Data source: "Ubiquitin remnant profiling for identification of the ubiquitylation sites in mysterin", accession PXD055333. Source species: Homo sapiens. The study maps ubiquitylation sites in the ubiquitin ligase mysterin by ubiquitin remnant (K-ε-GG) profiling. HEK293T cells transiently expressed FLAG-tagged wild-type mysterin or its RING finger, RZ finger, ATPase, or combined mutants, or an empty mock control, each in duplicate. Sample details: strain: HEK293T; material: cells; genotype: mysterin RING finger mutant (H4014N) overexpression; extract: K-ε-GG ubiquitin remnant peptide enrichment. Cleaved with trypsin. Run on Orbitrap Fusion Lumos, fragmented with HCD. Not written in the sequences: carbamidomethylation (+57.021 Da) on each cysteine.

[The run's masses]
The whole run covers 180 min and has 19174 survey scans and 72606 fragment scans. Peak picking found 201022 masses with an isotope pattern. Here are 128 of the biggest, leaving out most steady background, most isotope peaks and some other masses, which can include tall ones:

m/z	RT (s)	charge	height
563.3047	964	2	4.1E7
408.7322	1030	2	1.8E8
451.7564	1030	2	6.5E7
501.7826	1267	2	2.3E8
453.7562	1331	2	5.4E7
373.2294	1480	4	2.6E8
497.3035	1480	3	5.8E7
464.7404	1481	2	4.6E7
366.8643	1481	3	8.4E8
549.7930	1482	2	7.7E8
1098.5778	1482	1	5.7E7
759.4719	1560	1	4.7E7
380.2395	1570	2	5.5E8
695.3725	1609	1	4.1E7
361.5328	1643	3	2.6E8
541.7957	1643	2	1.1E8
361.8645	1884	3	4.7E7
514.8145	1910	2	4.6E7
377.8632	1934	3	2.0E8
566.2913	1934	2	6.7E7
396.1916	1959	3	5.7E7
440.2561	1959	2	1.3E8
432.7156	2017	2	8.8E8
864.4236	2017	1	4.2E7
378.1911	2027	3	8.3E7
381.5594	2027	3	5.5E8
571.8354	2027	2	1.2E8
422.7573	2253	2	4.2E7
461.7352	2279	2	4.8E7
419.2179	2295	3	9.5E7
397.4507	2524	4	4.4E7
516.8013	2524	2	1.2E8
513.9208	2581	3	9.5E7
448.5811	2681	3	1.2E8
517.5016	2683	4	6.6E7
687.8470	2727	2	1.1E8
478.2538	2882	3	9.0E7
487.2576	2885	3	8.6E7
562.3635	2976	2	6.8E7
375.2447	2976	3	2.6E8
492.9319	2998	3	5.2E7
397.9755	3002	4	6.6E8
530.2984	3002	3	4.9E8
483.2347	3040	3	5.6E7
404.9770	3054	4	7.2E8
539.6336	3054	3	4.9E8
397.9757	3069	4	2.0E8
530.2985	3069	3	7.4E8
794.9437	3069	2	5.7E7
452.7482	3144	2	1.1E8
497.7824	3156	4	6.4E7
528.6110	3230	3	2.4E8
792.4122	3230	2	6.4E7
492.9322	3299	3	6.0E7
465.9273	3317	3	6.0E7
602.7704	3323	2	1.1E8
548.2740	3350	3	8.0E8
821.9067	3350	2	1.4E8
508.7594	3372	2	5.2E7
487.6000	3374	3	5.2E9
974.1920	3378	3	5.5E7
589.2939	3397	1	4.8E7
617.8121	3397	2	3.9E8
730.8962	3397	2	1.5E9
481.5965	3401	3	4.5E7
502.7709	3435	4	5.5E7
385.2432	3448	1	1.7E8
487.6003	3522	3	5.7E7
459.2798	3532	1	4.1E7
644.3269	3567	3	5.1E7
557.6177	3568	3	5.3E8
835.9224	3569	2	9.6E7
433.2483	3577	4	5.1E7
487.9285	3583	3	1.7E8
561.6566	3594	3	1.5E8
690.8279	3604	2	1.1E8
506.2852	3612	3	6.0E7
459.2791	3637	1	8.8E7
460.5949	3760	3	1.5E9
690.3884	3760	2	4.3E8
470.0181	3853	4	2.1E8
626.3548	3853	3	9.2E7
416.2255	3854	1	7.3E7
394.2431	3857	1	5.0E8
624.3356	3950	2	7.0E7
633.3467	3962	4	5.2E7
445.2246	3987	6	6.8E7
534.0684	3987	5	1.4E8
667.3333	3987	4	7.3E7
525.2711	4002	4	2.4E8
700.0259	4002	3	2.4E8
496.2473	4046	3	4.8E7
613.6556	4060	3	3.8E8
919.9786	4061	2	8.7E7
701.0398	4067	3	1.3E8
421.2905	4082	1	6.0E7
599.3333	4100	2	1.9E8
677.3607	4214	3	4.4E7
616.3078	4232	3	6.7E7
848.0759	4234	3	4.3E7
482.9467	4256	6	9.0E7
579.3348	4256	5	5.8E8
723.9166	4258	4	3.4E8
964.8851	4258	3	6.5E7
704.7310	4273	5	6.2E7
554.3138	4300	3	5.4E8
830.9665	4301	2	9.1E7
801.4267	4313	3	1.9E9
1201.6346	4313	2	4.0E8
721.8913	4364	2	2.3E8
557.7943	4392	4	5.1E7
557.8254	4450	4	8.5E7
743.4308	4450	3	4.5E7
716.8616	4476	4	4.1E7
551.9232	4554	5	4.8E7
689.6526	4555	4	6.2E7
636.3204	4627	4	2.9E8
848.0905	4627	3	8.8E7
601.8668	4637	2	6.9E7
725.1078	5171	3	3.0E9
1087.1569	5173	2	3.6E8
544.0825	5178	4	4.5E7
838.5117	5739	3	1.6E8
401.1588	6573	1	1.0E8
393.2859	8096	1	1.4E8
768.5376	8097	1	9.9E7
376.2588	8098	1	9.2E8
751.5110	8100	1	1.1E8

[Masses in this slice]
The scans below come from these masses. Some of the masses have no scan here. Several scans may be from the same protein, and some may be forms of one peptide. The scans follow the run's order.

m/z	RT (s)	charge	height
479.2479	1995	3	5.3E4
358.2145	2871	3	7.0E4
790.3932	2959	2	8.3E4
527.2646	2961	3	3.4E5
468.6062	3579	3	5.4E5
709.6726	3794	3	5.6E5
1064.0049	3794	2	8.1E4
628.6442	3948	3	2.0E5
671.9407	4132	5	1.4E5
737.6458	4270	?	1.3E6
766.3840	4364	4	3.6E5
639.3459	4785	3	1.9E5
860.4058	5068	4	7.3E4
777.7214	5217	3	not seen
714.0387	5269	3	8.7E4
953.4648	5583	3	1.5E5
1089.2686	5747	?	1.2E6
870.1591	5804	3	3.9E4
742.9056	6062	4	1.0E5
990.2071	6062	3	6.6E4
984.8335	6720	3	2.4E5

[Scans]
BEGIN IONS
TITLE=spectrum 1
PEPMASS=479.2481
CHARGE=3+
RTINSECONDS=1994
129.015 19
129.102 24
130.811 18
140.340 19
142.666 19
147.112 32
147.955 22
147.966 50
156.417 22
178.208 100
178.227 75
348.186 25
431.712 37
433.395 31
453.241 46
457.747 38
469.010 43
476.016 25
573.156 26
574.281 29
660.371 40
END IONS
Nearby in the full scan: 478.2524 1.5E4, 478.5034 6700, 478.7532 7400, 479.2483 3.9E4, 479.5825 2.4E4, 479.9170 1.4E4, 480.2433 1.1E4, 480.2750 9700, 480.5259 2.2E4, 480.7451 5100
Putative peptide: no peptide assigned

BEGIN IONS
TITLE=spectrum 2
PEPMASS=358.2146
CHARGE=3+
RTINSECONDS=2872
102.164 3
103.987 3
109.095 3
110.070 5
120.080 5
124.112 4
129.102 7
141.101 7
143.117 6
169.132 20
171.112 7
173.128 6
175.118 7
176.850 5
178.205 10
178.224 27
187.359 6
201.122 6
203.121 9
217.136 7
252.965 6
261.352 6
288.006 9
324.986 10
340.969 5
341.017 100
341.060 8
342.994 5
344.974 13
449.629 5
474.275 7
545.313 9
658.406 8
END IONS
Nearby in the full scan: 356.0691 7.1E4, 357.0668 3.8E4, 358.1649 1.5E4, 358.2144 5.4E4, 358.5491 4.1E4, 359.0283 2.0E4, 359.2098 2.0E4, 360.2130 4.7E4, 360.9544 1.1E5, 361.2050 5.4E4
Putative peptide: LMVALAK(+114.04)GR (60%); something unlisted (40%)
From: Annexin A2 (ANXA2, P07355) (or a close relative), if the peptide is right
Marked peaks: y1 = 175.118 | y3 = 474.275 | y4 = 545.313 | y5 = 658.406 | a2 = 217.136

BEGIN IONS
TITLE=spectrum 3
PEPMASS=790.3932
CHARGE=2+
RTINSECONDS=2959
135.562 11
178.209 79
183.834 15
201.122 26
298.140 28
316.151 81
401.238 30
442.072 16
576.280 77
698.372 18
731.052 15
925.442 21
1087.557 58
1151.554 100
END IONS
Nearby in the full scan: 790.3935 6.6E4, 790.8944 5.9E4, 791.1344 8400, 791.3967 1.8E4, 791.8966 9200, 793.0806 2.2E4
Putative peptide: LSDIPEGK(+114.04)NM(+15.99)AFK (85%); something unlisted (15%)
From: Cytochrome b-c1 complex subunit Rieske, mitochondrial (UQCRFS1, P47985) (or a close relative)
Marked peaks: y9 = 1151.554 | y9++ = 576.280 | b2 = 201.122 | b3 = 316.151 | y9-CH4SO = 1087.557 | b3-H2O = 298.140

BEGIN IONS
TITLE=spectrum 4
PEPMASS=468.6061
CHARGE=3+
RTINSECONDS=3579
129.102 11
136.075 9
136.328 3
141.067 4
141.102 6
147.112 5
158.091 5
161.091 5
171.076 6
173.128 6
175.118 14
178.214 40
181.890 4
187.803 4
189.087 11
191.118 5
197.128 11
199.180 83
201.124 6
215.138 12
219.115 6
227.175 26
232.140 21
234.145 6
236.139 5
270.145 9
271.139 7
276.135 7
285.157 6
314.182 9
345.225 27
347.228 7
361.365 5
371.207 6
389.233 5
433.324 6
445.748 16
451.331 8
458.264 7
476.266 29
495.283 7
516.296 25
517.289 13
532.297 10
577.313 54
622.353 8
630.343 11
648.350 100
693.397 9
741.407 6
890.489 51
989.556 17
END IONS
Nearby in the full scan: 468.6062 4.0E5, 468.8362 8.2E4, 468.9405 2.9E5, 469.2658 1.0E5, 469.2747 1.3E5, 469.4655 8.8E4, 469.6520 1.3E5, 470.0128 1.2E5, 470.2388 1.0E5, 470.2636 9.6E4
Putative peptide: ILSTVK(+114.04)ATMLGR (99%)
From: Vinculin (VCL, P18206)
Marked peaks: y1 = 175.118 | y2 = 232.140 | y3 = 345.225 | y4 = 476.266 | y5 = 577.313 | y6 = 648.350 | y7 = 890.489 | y7++ = 445.748 | y8 = 989.556 | y8++ = 495.283 | b2 = 227.175 | y1-NH3 = 158.091 | y6-H2O = 630.343 | a2 = 199.180 | internal-ST-CO = 161.091 | internal-ST-H2O = 171.076 | internal-LS-CO = 173.128 | internal-ST = 189.087 | internal-LS = 201.124 | internal-K(+114.04)A = 314.182

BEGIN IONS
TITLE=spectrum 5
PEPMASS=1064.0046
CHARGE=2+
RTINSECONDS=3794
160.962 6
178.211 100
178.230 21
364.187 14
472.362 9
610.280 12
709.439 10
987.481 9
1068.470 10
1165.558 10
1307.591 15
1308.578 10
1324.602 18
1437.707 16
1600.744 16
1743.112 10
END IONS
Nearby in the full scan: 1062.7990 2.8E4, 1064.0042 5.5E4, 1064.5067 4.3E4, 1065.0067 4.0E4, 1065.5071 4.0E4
Putative peptide: SLYYYIQQDTK(+114.04)GDYQK (90%)
From: Annexin A2 (ANXA2, P07355) (or a close relative)
Marked peaks: y5 = 610.280 | y10 = 1324.602 | y11 = 1437.707 | y12 = 1600.744 | b3 = 364.187 | y10-NH3 = 1307.591

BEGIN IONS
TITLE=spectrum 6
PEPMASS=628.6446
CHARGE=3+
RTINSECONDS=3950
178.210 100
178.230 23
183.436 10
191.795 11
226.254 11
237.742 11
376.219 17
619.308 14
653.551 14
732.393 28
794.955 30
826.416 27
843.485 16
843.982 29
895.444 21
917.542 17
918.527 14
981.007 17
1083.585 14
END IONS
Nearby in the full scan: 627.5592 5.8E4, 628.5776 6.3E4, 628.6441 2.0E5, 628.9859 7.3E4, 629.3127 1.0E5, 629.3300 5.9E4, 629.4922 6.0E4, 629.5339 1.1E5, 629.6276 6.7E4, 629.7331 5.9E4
Putative peptide: YGK(+114.04)SLYYYIQQDTK (90%)
From: Annexin A2 (ANXA2, P07355) (or a close relative)
Marked peaks: y5 = 619.308 | y6 = 732.393 | y7 = 895.444 | b6 = 826.416

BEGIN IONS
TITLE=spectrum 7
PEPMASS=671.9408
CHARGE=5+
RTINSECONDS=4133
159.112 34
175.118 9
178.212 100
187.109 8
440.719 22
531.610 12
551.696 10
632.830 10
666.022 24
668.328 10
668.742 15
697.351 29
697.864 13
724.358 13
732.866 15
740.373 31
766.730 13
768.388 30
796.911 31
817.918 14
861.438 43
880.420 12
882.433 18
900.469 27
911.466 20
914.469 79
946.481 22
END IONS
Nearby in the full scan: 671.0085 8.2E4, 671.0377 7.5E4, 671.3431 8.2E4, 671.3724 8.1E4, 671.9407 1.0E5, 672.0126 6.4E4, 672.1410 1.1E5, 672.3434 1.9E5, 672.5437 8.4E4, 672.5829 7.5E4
Putative peptide: HRTQK(+114.04)EIEQEAAVELSQLRDPQHDLDR (90%)
From: Cytochrome b-c1 complex subunit Rieske, mitochondrial (UQCRFS1, P47985)
Marked peaks: y1 = 175.118 | y7 = 880.420 | y7++ = 440.719 | y12++ = 740.373 | y13++ = 796.911 | y13+++ = 531.610 | y14++ = 861.438 | y16++ = 946.481 | b9++ = 632.830 | b10++ = 697.351 | b11++ = 732.866 | b12++ = 768.388 | b13++ = 817.918 | b14++ = 882.433 | b11-NH3++ = 724.358 | precursor-H2O^5 = 668.328

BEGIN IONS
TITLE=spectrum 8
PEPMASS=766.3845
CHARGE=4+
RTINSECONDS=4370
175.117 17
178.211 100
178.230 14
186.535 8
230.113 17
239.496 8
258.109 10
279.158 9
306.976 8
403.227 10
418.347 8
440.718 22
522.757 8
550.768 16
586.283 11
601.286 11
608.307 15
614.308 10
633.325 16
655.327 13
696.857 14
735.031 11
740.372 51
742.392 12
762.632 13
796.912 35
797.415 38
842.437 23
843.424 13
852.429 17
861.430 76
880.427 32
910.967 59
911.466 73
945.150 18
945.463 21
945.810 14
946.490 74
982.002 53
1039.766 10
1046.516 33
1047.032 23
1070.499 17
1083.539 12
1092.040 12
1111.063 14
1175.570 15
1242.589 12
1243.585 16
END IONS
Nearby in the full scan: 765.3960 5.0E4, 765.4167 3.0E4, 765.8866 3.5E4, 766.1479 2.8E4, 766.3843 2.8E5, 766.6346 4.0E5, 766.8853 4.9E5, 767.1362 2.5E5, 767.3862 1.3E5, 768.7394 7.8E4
Relative to scan 7, this peptide measures about 293.16 Da lighter. Recurring here: scan 7's y1, y7, y7++, y12++, y13++, y14++ and y16++. Shifted by that mass, divided by the ion's charge: scan 7's b10++ to 550.768 (b8++ here), b11++ to 586.283 (b9++ here).
Putative peptide: TQK(+114.04)EIEQEAAVELSQLRDPQHDLDR (99%)
From: Cytochrome b-c1 complex subunit Rieske, mitochondrial (UQCRFS1, P47985)
Marked peaks: y1 = 175.117 | y3 = 403.227 | y5 = 655.327 | y7 = 880.427 | y7++ = 440.718 | y11++ = 696.857 | y12++ = 740.372 | y13++ = 796.912 | y14++ = 861.430 | y15++ = 910.967 | y16++ = 946.490 | y17++ = 982.002 | y18++ = 1046.516 | y23+++ = 945.150 | b2 = 230.113 | b4 = 601.286 | b6 = 843.424 | b8++ = 550.768 | b9++ = 586.283 | b10 = 1242.589 | b18++ = 1092.040 | y14-H2O++ = 852.429 | b18-NH3++ = 1083.539 | internal-EQ = 258.109 | y13++ iso1 = 797.415 | y15++ iso1 = 911.466 | b10 iso1 = 1243.585

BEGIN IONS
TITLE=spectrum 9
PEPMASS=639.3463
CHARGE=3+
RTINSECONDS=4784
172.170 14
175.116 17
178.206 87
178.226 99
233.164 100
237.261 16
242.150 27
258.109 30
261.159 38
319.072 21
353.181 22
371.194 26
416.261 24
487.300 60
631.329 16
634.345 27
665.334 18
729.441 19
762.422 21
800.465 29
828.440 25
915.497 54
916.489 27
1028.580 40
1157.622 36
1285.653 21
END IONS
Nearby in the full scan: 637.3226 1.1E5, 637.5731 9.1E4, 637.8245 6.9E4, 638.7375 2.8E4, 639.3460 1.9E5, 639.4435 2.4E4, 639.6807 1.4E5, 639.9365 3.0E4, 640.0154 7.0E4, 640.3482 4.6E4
Putative peptide: FLEQLQELDAK(+114.04)AAAVR (99%)
From: Vacuolar protein sorting-associated protein 52 homolog (VPS52, Q8N1B4)
Marked peaks: y1 = 175.116 | y4 = 416.261 | y5 = 487.300 | y6 = 729.441 | y7 = 800.465 | y8 = 915.497 | y9 = 1028.580 | y10 = 1157.622 | y14++ = 828.440 | b2 = 261.159 | y11-H2O++ = 634.345 | a2 = 233.164 | internal-QL = 242.150 | internal-EQ = 258.109

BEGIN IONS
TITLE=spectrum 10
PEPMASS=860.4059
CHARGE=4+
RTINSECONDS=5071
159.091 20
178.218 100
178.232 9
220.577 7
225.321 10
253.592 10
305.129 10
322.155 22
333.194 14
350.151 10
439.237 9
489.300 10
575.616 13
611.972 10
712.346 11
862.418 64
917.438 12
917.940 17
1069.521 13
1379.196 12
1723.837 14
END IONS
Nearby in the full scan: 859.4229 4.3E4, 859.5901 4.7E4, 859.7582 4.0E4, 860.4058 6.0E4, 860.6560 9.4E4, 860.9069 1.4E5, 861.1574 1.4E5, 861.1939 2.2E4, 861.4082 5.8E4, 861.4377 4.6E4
Putative peptide: WYSEIK(+114.04)NYNFQQPGFTSGTGHFTAMVWK (60%); something unlisted (40%)
From: Golgi-associated plant pathogenesis-related protein 1 (GLIPR2, Q9H4G4), if the peptide is right
Marked peaks: y2 = 333.194 | y16 = 1723.837 | y16++ = 862.418 | b2 = 350.151 | y17-H2O++ = 917.438 | y17-NH3++ = 917.940 | a2 = 322.155 | immonium W = 159.091

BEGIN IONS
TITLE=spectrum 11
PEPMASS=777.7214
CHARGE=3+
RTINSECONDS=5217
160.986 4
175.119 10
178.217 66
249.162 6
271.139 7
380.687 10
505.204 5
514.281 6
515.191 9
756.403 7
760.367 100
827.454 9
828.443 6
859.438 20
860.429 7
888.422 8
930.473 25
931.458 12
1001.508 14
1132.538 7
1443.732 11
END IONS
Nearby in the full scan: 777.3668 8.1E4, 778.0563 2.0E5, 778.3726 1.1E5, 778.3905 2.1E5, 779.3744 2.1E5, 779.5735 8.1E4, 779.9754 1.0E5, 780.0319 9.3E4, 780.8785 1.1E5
Putative peptide: GDCTVLK(+114.04)PTLMAAVPEIMDR (90%)
From: Long-chain-fatty-acid--CoA ligase 4 (ACSL4, O60488)
Marked peaks: y1 = 175.119 | y6 = 760.367 | y6++ = 380.687 | y7 = 859.438 | y8 = 930.473 | y9 = 1001.508 | y10 = 1132.538 | y13 = 1443.732 | b7 = 888.422 | b5-H2O = 515.191 | a7 = 860.429

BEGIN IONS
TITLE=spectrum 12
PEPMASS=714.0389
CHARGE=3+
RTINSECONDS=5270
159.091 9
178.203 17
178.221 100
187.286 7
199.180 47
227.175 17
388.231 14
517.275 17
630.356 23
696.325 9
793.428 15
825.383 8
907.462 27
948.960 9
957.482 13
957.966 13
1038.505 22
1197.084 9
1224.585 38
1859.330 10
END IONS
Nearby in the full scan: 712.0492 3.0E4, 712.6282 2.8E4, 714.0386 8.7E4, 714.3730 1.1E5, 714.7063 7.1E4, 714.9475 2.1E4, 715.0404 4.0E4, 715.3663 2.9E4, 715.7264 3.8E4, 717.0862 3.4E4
Putative peptide: LILGNYK(+114.04)WMNYLEVNR (99%)
From: Long-chain-fatty-acid--CoA ligase 4 (ACSL4, O60488)
Marked peaks: y3 = 388.231 | y4 = 517.275 | y5 = 630.356 | y6 = 793.428 | y7 = 907.462 | y8 = 1038.505 | y9 = 1224.585 | y14++ = 957.482 | b2 = 227.175 | y14-NH3++ = 948.960 | a2 = 199.180 | immonium W = 159.091

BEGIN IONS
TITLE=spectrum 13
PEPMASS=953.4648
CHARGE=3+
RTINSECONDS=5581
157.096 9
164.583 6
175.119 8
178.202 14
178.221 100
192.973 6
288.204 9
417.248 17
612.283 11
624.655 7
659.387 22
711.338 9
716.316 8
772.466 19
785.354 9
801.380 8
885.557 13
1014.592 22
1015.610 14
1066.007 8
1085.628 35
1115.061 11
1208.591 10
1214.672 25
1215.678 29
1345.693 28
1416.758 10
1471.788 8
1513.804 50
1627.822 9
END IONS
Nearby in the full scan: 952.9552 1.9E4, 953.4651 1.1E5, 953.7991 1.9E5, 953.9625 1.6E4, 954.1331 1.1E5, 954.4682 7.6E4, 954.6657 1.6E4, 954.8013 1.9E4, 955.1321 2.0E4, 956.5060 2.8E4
Putative peptide: GVEGTWVDICNNPAMEAEILK(+114.04)EIR (99%)
From: Long-chain-fatty-acid--CoA ligase 4 (ACSL4, O60488)
Marked peaks: y1 = 175.119 | y2 = 288.204 | y3 = 417.248 | y4 = 659.387 | y5 = 772.466 | y6 = 885.557 | y7 = 1014.592 | y8 = 1085.628 | y9 = 1214.672 | y10 = 1345.693 | y11 = 1416.758 | y12 = 1513.804 | y13 = 1627.822 | y18++ = 1115.061 | b2 = 157.096 | b6-H2O = 612.283 | b7-H2O = 711.338 | y9 iso1 = 1215.678

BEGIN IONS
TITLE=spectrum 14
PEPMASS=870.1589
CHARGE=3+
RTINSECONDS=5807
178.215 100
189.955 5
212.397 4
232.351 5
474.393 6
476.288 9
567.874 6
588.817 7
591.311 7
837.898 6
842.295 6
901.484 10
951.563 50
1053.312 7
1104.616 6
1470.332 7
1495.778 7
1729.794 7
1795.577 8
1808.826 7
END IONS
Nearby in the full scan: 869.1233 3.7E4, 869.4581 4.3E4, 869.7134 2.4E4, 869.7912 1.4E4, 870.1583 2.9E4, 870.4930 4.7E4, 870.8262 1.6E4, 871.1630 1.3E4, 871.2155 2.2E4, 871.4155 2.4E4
Putative peptide: GGIFK(+114.04)QGVPAFTVLQPEGPLAVLR (60%); something unlisted (40%)
From: Folylpolyglutamate synthase, mitochondrial (FPGS, Q05932), if the peptide is right
Marked peaks: y9 = 951.563 | y9++ = 476.288 | b8 = 901.484

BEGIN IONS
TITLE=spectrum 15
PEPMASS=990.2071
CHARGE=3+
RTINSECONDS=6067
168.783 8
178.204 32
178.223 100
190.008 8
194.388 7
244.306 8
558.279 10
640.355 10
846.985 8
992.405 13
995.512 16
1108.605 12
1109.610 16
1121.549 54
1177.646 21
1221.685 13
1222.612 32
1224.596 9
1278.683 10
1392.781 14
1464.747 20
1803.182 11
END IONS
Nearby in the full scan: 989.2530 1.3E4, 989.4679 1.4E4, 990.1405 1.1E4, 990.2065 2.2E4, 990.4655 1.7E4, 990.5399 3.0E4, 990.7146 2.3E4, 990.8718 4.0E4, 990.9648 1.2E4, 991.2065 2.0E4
Putative peptide: SALSGHLETVILGLLK(+114.04)TPAQYDASELK (90%)
From: Annexin A2 (ANXA2, P07355) (or a close relative)
Marked peaks: y10 = 1121.549 | y11 = 1222.612 | y12 = 1464.747 | b10 = 995.512 | b11 = 1108.605 | b12 = 1221.685 | b13 = 1278.683 | b11 iso1 = 1109.610

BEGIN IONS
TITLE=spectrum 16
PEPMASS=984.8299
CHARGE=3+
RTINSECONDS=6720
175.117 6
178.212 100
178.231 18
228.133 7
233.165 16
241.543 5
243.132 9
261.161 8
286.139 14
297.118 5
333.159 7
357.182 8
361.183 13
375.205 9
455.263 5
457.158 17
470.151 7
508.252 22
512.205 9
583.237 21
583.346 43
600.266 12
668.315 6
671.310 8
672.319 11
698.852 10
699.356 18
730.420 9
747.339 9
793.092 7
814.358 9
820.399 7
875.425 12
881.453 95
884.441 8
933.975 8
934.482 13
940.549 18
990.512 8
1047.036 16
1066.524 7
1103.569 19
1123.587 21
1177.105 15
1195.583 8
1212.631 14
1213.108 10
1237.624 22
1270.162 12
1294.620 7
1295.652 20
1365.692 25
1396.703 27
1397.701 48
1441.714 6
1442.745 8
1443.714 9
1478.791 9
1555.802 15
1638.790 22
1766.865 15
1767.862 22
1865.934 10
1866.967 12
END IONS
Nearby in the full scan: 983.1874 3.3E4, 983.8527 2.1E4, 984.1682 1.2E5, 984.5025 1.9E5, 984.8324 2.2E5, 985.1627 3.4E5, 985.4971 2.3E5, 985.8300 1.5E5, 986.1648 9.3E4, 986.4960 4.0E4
Putative peptide: GDLENAFLNLVQCIQNK(+114.04)PLYFADR (99%)
From: Annexin A2 (ANXA2, P07355)
Marked peaks: y1 = 175.117 | y3 = 361.183 | y4 = 508.252 | y5 = 671.310 | y7 = 881.453 | y8 = 1123.587 | y9 = 1237.624 | y10 = 1365.692 | y11 = 1478.791 | y12 = 1638.790 | y13 = 1766.865 | y14 = 1865.934 | y16++ = 1047.036 | y17++ = 1103.569 | y18++ = 1177.105 | y19++ = 1212.631 | b3 = 286.139 | b6 = 600.266 | b7 = 747.339 | y13-NH3++ = 875.425 | b5-NH3 = 512.205 | b6-NH3 = 583.237 | internal-LN = 228.133 | internal-FL-CO = 233.165 | internal-LE = 243.132 | internal-FL = 261.161 | internal-FLN = 375.205 | internal-NLVQ = 455.263 | y13 iso1 = 1767.862

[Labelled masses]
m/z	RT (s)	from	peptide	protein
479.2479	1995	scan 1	unlabelled	-
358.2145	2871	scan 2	LMVALAK(+114.04)GR (uncertain)	ANXA2 (or a close relative), if the peptide is right
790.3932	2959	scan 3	LSDIPEGK(+114.04)NM(+15.99)AFK	UQCRFS1 (or a close relative)
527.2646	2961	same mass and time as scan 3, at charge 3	LSDIPEGK(+114.04)NM(+15.99)AFK	UQCRFS1 (or a close relative)
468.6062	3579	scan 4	ILSTVK(+114.04)ATMLGR	VCL
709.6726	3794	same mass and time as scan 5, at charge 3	SLYYYIQQDTK(+114.04)GDYQK	ANXA2 (or a close relative)
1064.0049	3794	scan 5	SLYYYIQQDTK(+114.04)GDYQK	ANXA2 (or a close relative)
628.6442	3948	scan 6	YGK(+114.04)SLYYYIQQDTK	ANXA2 (or a close relative)
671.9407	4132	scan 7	HRTQK(+114.04)EIEQEAAVELSQLRDPQHDLDR	UQCRFS1
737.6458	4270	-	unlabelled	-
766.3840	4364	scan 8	TQK(+114.04)EIEQEAAVELSQLRDPQHDLDR	UQCRFS1
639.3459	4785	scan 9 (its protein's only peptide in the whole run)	FLEQLQELDAK(+114.04)AAAVR	VPS52 (rests on one peptide)
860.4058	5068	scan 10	WYSEIK(+114.04)NYNFQQPGFTSGTGHFTAMVWK (uncertain)	GLIPR2, if the peptide is right
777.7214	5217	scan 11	GDCTVLK(+114.04)PTLMAAVPEIMDR	ACSL4
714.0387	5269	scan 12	LILGNYK(+114.04)WMNYLEVNR	ACSL4
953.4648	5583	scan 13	GVEGTWVDICNNPAMEAEILK(+114.04)EIR	ACSL4
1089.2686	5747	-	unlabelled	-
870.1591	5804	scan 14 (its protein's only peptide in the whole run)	GGIFK(+114.04)QGVPAFTVLQPEGPLAVLR (uncertain)	FPGS, if the peptide is right (rests on one peptide)
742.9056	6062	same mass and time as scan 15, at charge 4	SALSGHLETVILGLLK(+114.04)TPAQYDASELK	ANXA2 (or a close relative)
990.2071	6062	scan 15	SALSGHLETVILGLLK(+114.04)TPAQYDASELK	ANXA2 (or a close relative)
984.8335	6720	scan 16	GDLENAFLNLVQCIQNK(+114.04)PLYFADR	ANXA2

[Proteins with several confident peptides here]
- Scans 3, 7 and 8: 3 peptides of Cytochrome b-c1 complex subunit Rieske, mitochondrial (UQCRFS1, P47985). These scans cover residues 156-168 and 178-204 of its 274 residues. 1 of the peptides could also come from a close relative.
- Scans 5, 6, 15 and 16: 4 peptides of Annexin A2 (ANXA2, P07355). These scans cover residues 89-115, 250-273 and 311-329 of its 339 residues. 3 of the peptides could also come from a close relative. Scan 2 may belong here too.
- Scans 11, 12 and 13: 3 peptides of Long-chain-fatty-acid--CoA ligase 4 (ACSL4, O60488). These scans cover residues 118-133, 361-380 and 631-654 of its 711 residues.